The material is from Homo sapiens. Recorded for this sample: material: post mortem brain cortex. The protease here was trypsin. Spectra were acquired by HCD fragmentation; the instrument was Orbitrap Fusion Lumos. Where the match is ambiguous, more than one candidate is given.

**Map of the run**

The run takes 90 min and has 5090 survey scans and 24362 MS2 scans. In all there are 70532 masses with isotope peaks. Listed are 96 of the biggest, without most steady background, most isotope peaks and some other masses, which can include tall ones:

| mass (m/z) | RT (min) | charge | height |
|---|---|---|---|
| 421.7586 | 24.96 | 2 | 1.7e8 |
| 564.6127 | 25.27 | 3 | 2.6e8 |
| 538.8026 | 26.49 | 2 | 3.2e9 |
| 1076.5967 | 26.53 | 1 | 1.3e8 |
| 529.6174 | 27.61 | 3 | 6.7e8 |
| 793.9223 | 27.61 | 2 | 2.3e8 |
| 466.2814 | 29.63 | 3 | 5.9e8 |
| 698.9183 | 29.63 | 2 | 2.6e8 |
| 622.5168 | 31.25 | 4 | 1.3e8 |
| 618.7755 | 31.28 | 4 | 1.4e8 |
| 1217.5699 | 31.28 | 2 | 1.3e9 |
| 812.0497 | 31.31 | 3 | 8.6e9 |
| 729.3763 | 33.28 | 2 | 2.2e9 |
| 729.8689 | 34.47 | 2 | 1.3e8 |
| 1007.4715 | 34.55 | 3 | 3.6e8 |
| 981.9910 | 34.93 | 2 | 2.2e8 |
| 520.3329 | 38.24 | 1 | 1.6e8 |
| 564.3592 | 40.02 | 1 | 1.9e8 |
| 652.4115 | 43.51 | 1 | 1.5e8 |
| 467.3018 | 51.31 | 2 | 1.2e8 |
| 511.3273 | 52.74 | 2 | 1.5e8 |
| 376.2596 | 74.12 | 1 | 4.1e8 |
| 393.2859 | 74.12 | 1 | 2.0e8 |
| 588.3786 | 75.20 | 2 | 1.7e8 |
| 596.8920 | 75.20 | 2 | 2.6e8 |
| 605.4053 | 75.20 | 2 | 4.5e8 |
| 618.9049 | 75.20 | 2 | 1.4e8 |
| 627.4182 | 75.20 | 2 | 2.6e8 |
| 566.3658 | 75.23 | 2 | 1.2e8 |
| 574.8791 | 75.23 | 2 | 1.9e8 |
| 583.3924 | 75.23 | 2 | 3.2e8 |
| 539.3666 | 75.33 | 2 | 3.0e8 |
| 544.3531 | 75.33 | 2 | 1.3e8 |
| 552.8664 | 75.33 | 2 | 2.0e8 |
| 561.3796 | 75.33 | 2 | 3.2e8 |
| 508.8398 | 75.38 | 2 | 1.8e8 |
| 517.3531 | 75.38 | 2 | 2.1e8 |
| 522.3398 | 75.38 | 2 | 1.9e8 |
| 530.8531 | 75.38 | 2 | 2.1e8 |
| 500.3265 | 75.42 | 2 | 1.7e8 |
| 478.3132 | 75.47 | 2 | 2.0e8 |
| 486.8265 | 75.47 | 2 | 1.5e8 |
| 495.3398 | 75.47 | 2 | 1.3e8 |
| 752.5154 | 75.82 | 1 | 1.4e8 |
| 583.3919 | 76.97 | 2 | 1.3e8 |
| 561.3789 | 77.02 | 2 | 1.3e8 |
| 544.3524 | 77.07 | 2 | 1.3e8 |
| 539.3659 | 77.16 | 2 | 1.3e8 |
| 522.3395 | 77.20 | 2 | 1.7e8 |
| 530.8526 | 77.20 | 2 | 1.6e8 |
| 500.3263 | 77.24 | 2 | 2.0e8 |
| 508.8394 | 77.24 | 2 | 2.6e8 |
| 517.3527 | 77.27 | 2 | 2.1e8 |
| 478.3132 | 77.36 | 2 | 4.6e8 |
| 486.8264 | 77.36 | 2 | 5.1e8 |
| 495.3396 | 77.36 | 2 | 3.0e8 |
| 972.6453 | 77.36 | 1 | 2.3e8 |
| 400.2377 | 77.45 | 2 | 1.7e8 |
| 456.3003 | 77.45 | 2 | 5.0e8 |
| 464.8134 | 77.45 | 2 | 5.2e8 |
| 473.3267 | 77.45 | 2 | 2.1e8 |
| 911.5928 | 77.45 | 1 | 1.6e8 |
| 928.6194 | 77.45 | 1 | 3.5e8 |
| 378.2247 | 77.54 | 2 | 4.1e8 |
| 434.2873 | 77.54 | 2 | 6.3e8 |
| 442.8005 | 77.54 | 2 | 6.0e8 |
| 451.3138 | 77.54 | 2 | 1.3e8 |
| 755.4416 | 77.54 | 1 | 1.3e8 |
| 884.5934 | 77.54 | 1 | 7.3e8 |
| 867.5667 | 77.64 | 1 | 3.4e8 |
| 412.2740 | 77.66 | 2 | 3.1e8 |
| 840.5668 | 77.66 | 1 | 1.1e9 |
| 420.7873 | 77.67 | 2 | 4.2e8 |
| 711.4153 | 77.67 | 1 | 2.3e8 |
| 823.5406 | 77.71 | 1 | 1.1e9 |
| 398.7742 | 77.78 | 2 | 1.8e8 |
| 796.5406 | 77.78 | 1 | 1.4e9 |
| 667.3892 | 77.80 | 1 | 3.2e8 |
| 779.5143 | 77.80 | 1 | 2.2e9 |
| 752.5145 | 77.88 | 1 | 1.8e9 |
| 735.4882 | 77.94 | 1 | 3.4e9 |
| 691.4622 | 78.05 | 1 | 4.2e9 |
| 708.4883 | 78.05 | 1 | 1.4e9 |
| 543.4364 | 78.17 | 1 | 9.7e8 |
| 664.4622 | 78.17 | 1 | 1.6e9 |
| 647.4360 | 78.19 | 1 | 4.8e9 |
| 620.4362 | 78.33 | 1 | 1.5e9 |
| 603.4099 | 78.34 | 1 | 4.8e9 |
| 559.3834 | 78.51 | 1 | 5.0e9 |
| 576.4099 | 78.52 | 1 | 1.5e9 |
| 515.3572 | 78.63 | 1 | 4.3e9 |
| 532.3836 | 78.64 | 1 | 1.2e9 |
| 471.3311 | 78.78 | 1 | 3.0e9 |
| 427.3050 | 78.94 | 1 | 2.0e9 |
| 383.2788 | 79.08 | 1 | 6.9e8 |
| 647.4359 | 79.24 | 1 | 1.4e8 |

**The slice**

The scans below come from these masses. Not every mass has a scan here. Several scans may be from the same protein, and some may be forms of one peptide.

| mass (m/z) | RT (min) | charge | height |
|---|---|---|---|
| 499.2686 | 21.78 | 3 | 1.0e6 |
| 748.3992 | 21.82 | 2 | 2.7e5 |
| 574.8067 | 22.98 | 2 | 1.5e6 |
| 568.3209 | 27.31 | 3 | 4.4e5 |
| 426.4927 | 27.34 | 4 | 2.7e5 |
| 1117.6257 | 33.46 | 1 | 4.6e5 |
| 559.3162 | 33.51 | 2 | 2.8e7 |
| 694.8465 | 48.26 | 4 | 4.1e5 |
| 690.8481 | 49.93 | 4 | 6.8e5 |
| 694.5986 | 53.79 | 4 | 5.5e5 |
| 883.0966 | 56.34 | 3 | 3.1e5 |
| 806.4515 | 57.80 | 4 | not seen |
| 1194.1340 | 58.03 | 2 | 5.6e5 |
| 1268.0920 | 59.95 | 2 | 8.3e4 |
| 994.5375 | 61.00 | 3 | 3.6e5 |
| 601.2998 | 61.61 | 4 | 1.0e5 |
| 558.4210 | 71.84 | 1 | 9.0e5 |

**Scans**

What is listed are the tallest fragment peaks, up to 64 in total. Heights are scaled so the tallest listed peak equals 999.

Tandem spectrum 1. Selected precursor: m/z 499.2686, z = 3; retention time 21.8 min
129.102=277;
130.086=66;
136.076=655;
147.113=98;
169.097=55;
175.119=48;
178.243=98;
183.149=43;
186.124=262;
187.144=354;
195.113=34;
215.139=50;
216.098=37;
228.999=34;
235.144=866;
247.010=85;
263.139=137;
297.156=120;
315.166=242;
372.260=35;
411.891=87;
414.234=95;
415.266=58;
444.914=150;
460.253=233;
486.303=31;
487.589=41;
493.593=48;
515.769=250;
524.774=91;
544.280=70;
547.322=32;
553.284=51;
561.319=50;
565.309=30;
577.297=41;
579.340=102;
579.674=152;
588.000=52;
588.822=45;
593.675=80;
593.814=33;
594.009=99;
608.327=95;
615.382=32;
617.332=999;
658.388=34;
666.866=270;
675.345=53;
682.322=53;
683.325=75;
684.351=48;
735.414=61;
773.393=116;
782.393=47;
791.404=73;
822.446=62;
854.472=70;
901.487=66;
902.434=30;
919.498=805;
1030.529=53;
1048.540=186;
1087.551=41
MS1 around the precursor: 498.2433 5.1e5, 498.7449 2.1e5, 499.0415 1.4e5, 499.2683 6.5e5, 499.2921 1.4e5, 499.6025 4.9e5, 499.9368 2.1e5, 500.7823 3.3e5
Best candidate: YVGKEPSGLRFN(+0.98)K
Estimated probability: 0.95
Source protein: Glutaminase kidney isoform, mitochondrial (GLS, O94925)
Labelled peaks: 129.102 [y1-H2O]; 130.086 [y1-NH3]; 136.076 [imm(Y)]; 147.113 [y1]; 186.124 [GK internal]; 235.144 [a2]; 263.139 [b2]; 297.156 [GKE-H2O internal]; 315.166 [GKE internal]; 411.891 [y11(3+)]; 414.234 [VGKE internal]; 444.914 [y12(3+)]; 460.253 [y8(2+)]; 493.593 [precursor-NH3(3+)]; 515.769 [y9-H2O(2+)]; 524.774 [y9(2+)]; 565.309 [y4]; 577.297 [b5]; 588.822 [y10(2+)]; 608.327 [y11-H2O(2+)]; 617.332 [y11(2+)]; 666.866 [y12(2+)]; 675.345 [b12(2+)]; 735.414 [y6]; 822.446 [y7]; 901.487 [y8-H2O]; 919.498 [y8]; 1030.529 [y9-H2O]; 1048.540 [y9]

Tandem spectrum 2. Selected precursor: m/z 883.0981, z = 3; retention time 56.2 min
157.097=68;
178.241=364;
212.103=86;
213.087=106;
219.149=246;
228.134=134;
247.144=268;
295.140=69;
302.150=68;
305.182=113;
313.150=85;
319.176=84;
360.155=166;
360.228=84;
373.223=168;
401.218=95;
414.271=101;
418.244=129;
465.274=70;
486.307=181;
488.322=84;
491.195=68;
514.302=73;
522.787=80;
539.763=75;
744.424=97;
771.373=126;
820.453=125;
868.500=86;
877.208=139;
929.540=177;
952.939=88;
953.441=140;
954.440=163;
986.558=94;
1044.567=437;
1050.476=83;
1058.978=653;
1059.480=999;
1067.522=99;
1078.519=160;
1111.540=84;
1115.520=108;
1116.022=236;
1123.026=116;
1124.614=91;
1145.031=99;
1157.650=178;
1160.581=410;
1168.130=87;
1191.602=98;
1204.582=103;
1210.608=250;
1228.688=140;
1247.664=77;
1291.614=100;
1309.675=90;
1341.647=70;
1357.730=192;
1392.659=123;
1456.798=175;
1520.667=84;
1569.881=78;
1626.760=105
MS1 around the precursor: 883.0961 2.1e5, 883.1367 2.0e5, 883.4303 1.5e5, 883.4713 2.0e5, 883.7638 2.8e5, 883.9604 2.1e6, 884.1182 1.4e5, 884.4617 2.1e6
Best candidate: (+43.01)-KFVIPDFMSFTSHIDELYESAK
Estimated probability: 0.55
Runners-up: K(+43.01)FVIPDFMSFTSHIDELYESAK, 0.35
Same sequence; the site is what is uncertain.
Source protein: Glutaminase kidney isoform, mitochondrial (GLS, O94925)
Labelled peaks (best match): 302.150 [b2-NH3]; 305.182 [y3]; 319.176 [b2]; 360.155 [PDF internal]; 360.228 [FVI internal]; 401.218 [b3-NH3]; 418.244 [b3]; 491.195 [PDFM internal]; 514.302 [b4-NH3]; 952.939 [y16(2+)]; 953.441 [y16(2+) iso1]; 954.440 [y8]; 1058.978 [y18(2+)]; 1059.480 [y18(2+) iso1]; 1067.522 [y9]; 1115.520 [y19(2+)]; 1116.022 [y19(2+) iso1]; 1204.582 [y10]; 1291.614 [y11]; 1392.659 [y12]; 1626.760 [y14]

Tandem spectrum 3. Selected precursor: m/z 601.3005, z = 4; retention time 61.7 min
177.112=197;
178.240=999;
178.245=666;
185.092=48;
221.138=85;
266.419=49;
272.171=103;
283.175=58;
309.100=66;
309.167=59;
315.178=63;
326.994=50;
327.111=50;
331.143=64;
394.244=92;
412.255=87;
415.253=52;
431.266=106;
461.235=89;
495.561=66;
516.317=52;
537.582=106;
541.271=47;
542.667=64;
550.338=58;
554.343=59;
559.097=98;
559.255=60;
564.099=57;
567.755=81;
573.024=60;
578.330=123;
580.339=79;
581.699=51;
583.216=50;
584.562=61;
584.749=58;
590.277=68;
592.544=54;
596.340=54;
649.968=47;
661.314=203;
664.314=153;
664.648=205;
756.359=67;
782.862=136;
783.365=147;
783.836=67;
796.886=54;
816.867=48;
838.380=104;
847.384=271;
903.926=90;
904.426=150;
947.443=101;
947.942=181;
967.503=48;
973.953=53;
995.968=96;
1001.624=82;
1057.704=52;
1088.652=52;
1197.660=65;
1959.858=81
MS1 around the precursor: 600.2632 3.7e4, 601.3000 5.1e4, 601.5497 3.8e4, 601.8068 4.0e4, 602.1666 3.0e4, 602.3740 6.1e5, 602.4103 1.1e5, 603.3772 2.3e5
Best candidate: QGLLPSLEDLLFYTIAEGQEK with a calcium ion in place of two protons (+37.947 Da); the site is not settled
Estimated probability: 0.40
Runners-up: none of these, 0.60
Source protein: Glutaminase kidney isoform, mitochondrial (GLS, O94925), if the peptide is right
Labelled peaks: 394.244 [b4-H2O]; 412.255 [b4]; 461.235 [y4]; 578.330 [b6-H2O]; 590.277 [y5]; 596.340 [b6]; 661.314 [y6]; 782.862 [y13(2+)]; 783.365 [y13(2+) iso1]; 838.380 [y14-H2O(2+)]; 847.384 [y14(2+)]; 903.926 [y15(2+)]; 904.426 [y15(2+) iso1]; 947.443 [y16(2+)]; 947.942 [y16(2+) iso1]; 995.968 [y17(2+)]

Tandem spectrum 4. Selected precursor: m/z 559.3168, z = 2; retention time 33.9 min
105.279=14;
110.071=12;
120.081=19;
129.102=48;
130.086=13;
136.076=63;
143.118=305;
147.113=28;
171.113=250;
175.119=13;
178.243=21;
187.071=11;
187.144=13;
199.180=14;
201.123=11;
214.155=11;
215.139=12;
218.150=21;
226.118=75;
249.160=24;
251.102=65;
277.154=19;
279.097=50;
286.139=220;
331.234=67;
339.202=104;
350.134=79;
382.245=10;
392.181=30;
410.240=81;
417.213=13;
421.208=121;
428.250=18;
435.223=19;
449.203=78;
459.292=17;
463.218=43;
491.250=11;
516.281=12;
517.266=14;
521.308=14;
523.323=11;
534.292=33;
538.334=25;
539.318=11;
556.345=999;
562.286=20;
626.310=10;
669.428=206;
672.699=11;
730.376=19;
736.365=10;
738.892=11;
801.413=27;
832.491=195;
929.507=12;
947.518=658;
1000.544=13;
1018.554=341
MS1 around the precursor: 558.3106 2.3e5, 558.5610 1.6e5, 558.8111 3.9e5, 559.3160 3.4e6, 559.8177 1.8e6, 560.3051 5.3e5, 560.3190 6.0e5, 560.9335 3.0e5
Best candidate: VADYIPQLAK
Estimated probability: 0.99
Source protein: Glutaminase kidney isoform, mitochondrial (GLS, O94925)
Labelled peaks: 129.102 [y1-H2O]; 130.086 [y1-NH3]; 136.076 [imm(Y)]; 143.118 [a2]; 147.113 [y1]; 171.113 [b2]; 187.071 [AD internal]; 201.123 [y2-NH3]; 218.150 [y2]; 226.118 [PQ internal]; 249.160 [YI-CO internal]; 251.102 [DY-CO internal]; 277.154 [YI internal]; 279.097 [DY internal]; 286.139 [b3]; 331.234 [y3]; 339.202 [IPQ internal]; 350.134 [ADY internal]; 392.181 [DYI internal]; 410.240 [PQLA internal]; 421.208 [a4]; 449.203 [b4]; 459.292 [y4]; 463.218 [ADYI internal]; 534.292 [a5]; 539.318 [y5-NH3]; 556.345 [y5]; 562.286 [b5]; 669.428 [y6]; 832.491 [y7]; 929.507 [y8-H2O]; 947.518 [y8]; 1000.544 [y9-H2O]; 1018.554 [y9]

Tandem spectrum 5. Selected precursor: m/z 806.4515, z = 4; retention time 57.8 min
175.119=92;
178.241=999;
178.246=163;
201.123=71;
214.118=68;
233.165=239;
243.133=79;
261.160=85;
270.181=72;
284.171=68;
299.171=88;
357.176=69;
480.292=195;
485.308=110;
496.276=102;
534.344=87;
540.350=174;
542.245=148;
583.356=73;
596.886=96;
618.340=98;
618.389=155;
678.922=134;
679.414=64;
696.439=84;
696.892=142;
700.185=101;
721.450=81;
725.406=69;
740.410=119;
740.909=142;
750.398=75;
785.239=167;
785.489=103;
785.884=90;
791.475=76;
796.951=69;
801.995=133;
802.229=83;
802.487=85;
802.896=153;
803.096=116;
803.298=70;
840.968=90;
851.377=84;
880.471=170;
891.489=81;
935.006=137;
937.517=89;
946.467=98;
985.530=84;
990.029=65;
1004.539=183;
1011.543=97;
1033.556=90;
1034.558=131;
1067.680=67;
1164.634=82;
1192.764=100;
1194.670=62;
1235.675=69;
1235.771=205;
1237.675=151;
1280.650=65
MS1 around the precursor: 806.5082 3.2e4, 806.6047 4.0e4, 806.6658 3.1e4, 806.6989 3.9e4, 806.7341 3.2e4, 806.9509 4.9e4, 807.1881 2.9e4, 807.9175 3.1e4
Best candidate: (+43.01)-IKQGLLPSLEDLLFYTIAEGQEKIPVHK
Estimated probability: 0.30
Runners-up: none of these, 0.70
Source protein: Glutaminase kidney isoform, mitochondrial (GLS, O94925), if the peptide is right
Labelled peaks: 284.171 [y2]; 480.292 [y4]; 583.356 [b5]; 618.340 [y11(2+)]; 679.414 [b6-NH3]; 696.439 [b6]; 725.406 [y13(2+)]; 796.951 [b14-H2O(2+)]; 880.471 [y15(2+)]; 937.517 [y25(3+)]; 1164.634 [y10]; 1235.675 [y11]; 1237.675 [b11]

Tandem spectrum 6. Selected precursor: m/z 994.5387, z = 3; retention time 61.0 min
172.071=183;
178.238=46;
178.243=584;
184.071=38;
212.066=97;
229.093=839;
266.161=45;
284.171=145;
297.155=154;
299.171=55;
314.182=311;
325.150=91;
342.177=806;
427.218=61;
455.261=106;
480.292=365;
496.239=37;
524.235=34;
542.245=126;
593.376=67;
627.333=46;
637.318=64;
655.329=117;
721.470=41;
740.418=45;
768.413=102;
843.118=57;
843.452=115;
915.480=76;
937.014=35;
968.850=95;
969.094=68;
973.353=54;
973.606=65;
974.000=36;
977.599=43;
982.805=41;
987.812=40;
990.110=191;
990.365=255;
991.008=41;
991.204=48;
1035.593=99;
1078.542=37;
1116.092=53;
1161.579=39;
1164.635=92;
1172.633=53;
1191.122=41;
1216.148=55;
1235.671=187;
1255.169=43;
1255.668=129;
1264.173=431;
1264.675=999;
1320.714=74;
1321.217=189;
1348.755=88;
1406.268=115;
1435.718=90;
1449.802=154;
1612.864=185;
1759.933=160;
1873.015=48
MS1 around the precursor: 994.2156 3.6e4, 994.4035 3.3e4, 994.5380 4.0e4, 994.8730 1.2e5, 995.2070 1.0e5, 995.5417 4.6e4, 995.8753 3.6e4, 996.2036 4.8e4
Best candidate: (+43.01)-QGLLPSLEDLLFYTIAEGQEKIPVHK
Estimated probability: 0.90
Source protein: Glutaminase kidney isoform, mitochondrial (GLS, O94925)
Labelled peaks: 172.071 [b1]; 212.066 [b2-NH3]; 229.093 [b2]; 266.161 [y2-H2O]; 284.171 [y2]; 314.182 [a3]; 325.150 [b3-NH3]; 342.177 [b3]; 427.218 [PSLE internal]; 455.261 [b4]; 480.292 [y4]; 542.245 [PSLED internal]; 593.376 [y5]; 655.329 [PSLEDL internal]; 721.470 [y6]; 937.014 [y16(2+)]; 1035.593 [y9]; 1164.635 [y10]; 1235.671 [y11]; 1255.169 [y22-H2O(2+)]; 1255.668 [y22-NH3(2+)]; 1264.173 [y22(2+)]; 1264.675 [y22(2+) iso1]; 1320.714 [y23(2+)]; 1321.217 [y23(2+) iso1]; 1348.755 [y12]; 1449.802 [y13]; 1612.864 [y14]; 1759.933 [y15]; 1873.015 [y16]

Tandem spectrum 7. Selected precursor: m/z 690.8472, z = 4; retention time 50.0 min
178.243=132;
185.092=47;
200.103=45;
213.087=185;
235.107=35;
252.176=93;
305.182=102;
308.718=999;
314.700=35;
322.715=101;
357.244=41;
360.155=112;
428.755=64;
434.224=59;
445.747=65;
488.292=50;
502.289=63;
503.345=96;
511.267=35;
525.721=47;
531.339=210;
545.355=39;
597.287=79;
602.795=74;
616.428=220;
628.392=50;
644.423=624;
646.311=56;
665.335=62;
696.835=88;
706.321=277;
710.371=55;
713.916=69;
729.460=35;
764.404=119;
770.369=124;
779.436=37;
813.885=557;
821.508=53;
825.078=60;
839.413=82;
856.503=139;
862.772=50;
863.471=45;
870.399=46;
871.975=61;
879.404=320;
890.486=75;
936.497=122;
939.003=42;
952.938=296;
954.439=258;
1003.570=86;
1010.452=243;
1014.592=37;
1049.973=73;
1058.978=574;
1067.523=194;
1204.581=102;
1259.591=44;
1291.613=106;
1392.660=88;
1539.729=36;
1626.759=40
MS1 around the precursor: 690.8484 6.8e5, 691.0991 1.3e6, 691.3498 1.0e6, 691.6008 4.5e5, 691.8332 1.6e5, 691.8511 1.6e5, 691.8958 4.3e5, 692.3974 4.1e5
Best candidate: RKFVIPDFMSFTSHIDELYESAK
Estimated probability: 0.99
Source protein: Glutaminase kidney isoform, mitochondrial (GLS, O94925)
Labelled peaks: 185.092 [PD-CO internal]; 213.087 [PD internal]; 235.107 [SF internal]; 305.182 [y3]; 322.715 [b5(2+)]; 360.155 [PDF internal]; 428.755 [b7(2+)]; 434.224 [y4]; 502.289 [b8(2+)]; 503.345 [a4]; 531.339 [b4]; 597.287 [y5]; 602.795 [y10(2+)]; 616.428 [a5]; 644.423 [b5]; 646.311 [y11(2+)]; 696.835 [y12(2+)]; 706.321 [y18(3+)]; 710.371 [y6]; 770.369 [y13(2+)]; 813.885 [y14(2+)]; 839.413 [y7]; 856.503 [b7]; 870.399 [y15-H2O(2+)]; 879.404 [y15(2+)]; 952.938 [y16(2+)]; 954.439 [y8]; 1003.570 [b8]; 1010.452 [y17(2+)]; 1049.973 [y18-H2O(2+)]; 1058.978 [y18(2+)]; 1067.523 [y9]; 1204.581 [y10]; 1291.613 [y11]; 1392.660 [y12]; 1539.729 [y13]; 1626.759 [y14]

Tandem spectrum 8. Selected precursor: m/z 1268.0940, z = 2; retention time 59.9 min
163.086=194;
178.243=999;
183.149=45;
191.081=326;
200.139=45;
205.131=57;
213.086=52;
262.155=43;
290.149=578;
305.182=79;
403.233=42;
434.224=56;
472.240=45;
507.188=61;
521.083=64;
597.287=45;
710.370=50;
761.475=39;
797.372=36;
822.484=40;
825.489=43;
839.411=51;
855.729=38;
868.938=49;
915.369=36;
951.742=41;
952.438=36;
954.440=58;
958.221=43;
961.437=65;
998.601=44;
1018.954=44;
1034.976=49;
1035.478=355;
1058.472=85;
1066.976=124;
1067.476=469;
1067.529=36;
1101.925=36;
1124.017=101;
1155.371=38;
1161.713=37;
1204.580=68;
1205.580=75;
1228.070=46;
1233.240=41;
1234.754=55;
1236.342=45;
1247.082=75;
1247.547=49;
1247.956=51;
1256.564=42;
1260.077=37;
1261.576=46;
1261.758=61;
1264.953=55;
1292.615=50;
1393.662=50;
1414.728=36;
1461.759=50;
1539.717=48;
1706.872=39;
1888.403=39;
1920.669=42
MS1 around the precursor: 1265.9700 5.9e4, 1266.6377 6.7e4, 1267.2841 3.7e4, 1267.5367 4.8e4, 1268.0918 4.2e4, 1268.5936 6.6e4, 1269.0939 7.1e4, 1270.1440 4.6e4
Compared with scan 7, the neutral mass is about 225.19 Da lighter. Shared peaks include that scan's y4, y5, y6, y7, y8, y9, y10 and y13.
Best candidate: (+43.01)-FVIPDFM(+15.99)SFTSHIDELYESAK
Estimated probability: 0.75
Runners-up: (+43.01)-FVIP(+15.99)DFMSFTSHIDELYESAK, 0.10
Same sequence; the site is what is uncertain.
Source protein: Glutaminase kidney isoform, mitochondrial (GLS, O94925)
Labelled peaks (best match): 163.086 [a1]; 191.081 [b1]; 200.139 [y2-H2O]; 262.155 [a2]; 290.149 [b2]; 305.182 [y3]; 403.233 [b3]; 434.224 [y4]; 507.188 [PDFM(+15.99) internal]; 597.287 [y5]; 710.370 [y6]; 839.411 [y7]; 954.440 [y8]; 1034.976 [y18-CH4SO(2+)]; 1066.976 [y18(2+)]; 1067.529 [y9]; 1204.580 [y10]; 1205.580 [y10 iso1]; 1539.717 [y13]

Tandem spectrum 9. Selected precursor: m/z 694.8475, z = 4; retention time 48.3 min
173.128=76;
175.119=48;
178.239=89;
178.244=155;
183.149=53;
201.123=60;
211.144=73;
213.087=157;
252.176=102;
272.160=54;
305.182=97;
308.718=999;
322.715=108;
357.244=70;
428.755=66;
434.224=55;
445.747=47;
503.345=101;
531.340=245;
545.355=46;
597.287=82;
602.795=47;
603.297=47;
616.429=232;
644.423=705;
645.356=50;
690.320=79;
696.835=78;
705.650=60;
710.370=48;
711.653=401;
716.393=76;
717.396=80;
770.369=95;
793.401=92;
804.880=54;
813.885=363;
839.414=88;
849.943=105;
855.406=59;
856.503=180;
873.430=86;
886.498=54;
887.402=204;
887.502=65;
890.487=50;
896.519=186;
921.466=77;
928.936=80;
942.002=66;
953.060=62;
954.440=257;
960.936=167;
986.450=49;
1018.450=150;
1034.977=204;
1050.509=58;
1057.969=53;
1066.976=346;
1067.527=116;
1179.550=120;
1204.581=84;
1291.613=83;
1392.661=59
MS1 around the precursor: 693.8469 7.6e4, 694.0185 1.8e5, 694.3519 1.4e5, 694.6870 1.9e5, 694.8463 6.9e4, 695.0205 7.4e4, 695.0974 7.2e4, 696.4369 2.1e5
Compared with scan 7, this peptide measures about 16.00 Da heavier. Recurring here: that scan's y9, y10, y10(2+), y11, y12, y12(2+), y13(2+) and y14(2+). Shifted by that mass, divided by the ion's charge: that scan's y15(2+) to 887.402, y16(2+) to 960.936, y17(2+) to 1018.450, y18(2+) to 1066.976, y18(3+) to 711.653.
Best candidate: RKFVIPDFM(+15.99)SFTSHIDELYESAK
Estimated probability: 0.99
Source protein: Glutaminase kidney isoform, mitochondrial (GLS, O94925)
Labelled peaks: 183.149 [IP-CO internal]; 201.123 [y2-NH3]; 211.144 [IP internal]; 213.087 [PD internal]; 305.182 [y3]; 322.715 [b5(2+)]; 428.755 [b7(2+)]; 434.224 [y4]; 503.345 [a4]; 531.340 [b4]; 597.287 [y5]; 602.795 [y10(2+)]; 603.297 [y10(2+) iso1]; 616.429 [a5]; 644.423 [b5]; 696.835 [y12(2+)]; 710.370 [y6]; 711.653 [y18(3+)]; 770.369 [y13(2+)]; 804.880 [y14-H2O(2+)]; 813.885 [y14(2+)]; 839.414 [y7]; 855.406 [y15-CH4SO(2+)]; 856.503 [b7]; 887.402 [y15(2+)]; 928.936 [y16-CH4SO(2+)]; 954.440 [y8]; 960.936 [y16(2+)]; 986.450 [y17-CH4SO(2+)]; 1018.450 [y17(2+)]; 1034.977 [y18-CH4SO(2+)]; 1057.969 [y18-H2O(2+)]; 1066.976 [y18(2+)]; 1067.527 [y9]; 1204.581 [y10]; 1291.613 [y11]; 1392.661 [y12]

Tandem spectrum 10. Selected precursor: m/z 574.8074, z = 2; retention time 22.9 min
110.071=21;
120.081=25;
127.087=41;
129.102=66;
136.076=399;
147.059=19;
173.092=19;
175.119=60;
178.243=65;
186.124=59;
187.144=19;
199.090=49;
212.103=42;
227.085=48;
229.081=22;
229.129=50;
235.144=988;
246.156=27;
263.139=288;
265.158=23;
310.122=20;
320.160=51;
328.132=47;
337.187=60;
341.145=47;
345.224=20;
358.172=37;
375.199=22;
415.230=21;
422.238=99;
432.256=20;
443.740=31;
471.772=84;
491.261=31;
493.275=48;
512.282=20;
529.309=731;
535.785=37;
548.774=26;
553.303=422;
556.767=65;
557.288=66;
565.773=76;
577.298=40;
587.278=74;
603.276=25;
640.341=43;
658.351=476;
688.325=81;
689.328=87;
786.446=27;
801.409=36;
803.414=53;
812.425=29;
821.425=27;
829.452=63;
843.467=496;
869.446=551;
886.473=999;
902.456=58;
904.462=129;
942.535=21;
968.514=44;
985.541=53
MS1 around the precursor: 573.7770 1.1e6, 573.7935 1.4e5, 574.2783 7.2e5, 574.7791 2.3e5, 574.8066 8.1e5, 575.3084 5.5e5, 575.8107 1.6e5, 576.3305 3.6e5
Against scan 1, this peptide measures about 347.18 Da lighter. Shared peaks include scan 1's b2. Moved by the same mass, divided by the ion's charge: scan 1's y10(2+) to 415.230 (y7(2+) here), y11(2+) to 443.740 (y8(2+) here), y12(2+) to 493.275 (y9(2+) here).
Best candidate: YVGK(+43.01)EPSGLR
Estimated probability: 0.90
Source protein: Glutaminase kidney isoform, mitochondrial (GLS, O94925)
Labelled peaks: 136.076 [imm(Y)]; 175.119 [y1]; 229.129 [GK(+43.01) internal]; 235.144 [a2]; 263.139 [b2]; 265.158 [y5(2+)]; 320.160 [b3]; 345.224 [y3]; 358.172 [GK(+43.01)E internal]; 415.230 [y7(2+)]; 432.256 [y4]; 443.740 [y8(2+)]; 491.261 [b4]; 493.275 [y9(2+)]; 512.282 [y5-NH3]; 529.309 [y5]; 603.276 [b5-NH3]; 640.341 [y6-H2O]; 658.351 [y6]; 812.425 [y7-NH3]; 829.452 [y7]; 869.446 [y8-NH3]; 886.473 [y8]; 968.514 [y9-NH3]; 985.541 [y9]

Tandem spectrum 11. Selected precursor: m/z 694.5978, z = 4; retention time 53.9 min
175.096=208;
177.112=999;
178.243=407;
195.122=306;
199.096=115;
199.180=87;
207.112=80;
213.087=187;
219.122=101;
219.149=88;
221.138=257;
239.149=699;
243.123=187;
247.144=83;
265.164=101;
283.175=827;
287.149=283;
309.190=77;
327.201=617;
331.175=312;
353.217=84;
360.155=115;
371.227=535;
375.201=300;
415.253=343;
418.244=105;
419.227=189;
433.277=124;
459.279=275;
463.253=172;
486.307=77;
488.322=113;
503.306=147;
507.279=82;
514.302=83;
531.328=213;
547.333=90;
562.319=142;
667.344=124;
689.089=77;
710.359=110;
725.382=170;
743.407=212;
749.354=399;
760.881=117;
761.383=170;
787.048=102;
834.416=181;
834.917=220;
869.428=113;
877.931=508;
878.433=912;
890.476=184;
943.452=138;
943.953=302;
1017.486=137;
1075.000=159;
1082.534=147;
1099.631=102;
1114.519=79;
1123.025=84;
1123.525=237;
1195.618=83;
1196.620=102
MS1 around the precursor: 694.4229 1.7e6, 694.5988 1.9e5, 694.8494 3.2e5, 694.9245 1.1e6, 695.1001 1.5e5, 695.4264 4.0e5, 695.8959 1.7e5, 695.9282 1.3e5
Best candidate: (+43.01)-KFVIPDFMSFTSHIDELYESAKK
Estimated probability: 0.70
Runners-up: K(+43.01)FVIPDFMSFTSHIDELYESAKK, 0.10; none of these, 0.20
Same sequence; the site is what is uncertain.
Source protein: Glutaminase kidney isoform, mitochondrial (GLS, O94925), if the peptide is right
Labelled peaks (best match): 360.155 [PDF internal]; 418.244 [b3]; 433.277 [y4]; 514.302 [b4-NH3]; 531.328 [b4]; 562.319 [y5]; 710.359 [y12(2+)]; 725.382 [y6]; 743.407 [b6]; 760.881 [y13(2+)]; 761.383 [y13(2+) iso1]; 834.416 [y14(2+)]; 834.917 [y14(2+) iso1]; 877.931 [y15(2+)]; 878.433 [y15(2+) iso1]; 890.476 [b7]; 943.452 [y16(2+)]; 943.953 [y16(2+) iso1]; 1017.486 [b17-NH3(2+)]; 1082.534 [y9]; 1114.519 [y19-NH3(2+)]; 1123.025 [y19(2+)]; 1195.618 [y10]; 1196.620 [y10 iso1]

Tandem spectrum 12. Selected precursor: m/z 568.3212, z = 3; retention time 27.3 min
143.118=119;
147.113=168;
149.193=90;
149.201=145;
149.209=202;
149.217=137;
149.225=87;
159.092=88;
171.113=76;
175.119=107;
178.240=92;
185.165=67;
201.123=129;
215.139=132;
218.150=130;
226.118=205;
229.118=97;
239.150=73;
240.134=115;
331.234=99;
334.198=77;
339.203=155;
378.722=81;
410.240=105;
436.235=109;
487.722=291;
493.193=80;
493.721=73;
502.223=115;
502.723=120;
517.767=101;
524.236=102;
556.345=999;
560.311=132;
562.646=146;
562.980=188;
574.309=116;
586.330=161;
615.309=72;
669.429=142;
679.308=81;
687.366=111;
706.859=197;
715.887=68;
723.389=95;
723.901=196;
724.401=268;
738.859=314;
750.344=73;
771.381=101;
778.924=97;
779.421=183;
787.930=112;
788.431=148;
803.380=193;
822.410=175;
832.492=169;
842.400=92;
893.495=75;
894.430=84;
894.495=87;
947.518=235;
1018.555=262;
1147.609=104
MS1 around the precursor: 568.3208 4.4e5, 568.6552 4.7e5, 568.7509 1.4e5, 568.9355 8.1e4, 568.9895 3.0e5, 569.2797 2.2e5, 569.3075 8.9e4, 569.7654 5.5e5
Compared with scan 4, this peptide measures about 585.32 Da heavier. The peaks in common include scan 4's y1, y2, y3, y5, y6, y7, y8 and y9. Moved by the same mass: scan 4's b5 to 1147.609 (b11 here).
Best candidate: KQSGGKVADYIPQLAK
Estimated probability: 0.99
Source protein: Glutaminase kidney isoform, mitochondrial (GLS, O94925)
Labelled peaks: 143.118 [VA-CO internal]; 147.113 [y1]; 171.113 [VA internal]; 201.123 [y2-NH3]; 218.150 [y2]; 226.118 [PQ internal]; 239.150 [b2-H2O]; 240.134 [b2-NH3]; 331.234 [y3]; 334.198 [b7-H2O(2+)]; 339.203 [IPQ internal]; 378.722 [b8(2+)]; 410.240 [PQLA internal]; 436.235 [b9(2+)]; 517.767 [b10(2+)]; 556.345 [y5]; 562.646 [precursor-NH3(3+)]; 562.980 [precursor-NH3(3+) iso1]; 574.309 [b11(2+)]; 586.330 [b6]; 669.429 [y6]; 723.901 [y14(2+)]; 724.401 [y14(2+) iso1]; 778.924 [b15(2+)]; 779.421 [y15-NH3(2+)]; 787.930 [y15(2+)]; 788.431 [y15(2+) iso1]; 832.492 [y7]; 947.518 [y8]; 1018.555 [y9]; 1147.609 [b11]

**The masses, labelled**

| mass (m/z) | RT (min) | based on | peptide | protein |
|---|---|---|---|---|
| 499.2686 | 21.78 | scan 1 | YVGKEPSGLRFN(+0.98)K | GLS |
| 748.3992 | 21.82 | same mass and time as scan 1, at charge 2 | YVGKEPSGLRFN(+0.98)K | GLS |
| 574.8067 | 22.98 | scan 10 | YVGK(+43.01)EPSGLR | GLS |
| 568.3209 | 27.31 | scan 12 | KQSGGKVADYIPQLAK | GLS |
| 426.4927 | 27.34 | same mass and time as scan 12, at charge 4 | KQSGGKVADYIPQLAK | GLS |
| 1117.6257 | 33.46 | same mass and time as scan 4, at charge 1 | VADYIPQLAK | GLS |
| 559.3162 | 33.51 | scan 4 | VADYIPQLAK | GLS |
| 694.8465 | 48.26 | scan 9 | RKFVIPDFM(+15.99)SFTSHIDELYESAK | GLS |
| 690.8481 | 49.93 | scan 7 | RKFVIPDFMSFTSHIDELYESAK | GLS |
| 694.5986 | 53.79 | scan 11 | (+43.01)-KFVIPDFMSFTSHIDELYESAKK (uncertain) | GLS, if the peptide is right |
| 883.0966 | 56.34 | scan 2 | (+43.01)-KFVIPDFMSFTSHIDELYESAK (site uncertain) | GLS |
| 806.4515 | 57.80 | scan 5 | (+43.01)-IKQGLLPSLEDLLFYTIAEGQEKIPVHK (only a guess) | GLS, if the peptide is right |
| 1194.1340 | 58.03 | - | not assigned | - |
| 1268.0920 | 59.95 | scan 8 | (+43.01)-FVIPDFM(+15.99)SFTSHIDELYESAK (site uncertain) | GLS |
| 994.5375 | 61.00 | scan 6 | (+43.01)-QGLLPSLEDLLFYTIAEGQEKIPVHK | GLS |
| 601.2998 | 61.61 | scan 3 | QGLLPSLEDLLFYTIAEGQEK with a calcium ion in place of two protons (+37.947 Da); the site is not settled (only a guess) | GLS, if the peptide is right |
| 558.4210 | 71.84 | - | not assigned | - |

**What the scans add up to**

- Scans 1, 2, 4, 6, 7, 8, 9, 10 and 12: 8 peptides of Glutaminase kidney isoform, mitochondrial (GLS, O94925). These scans cover residues 133-158, 217-255 and 308-320 of its 669 residues. Scans 3, 5 and 11 may belong here too.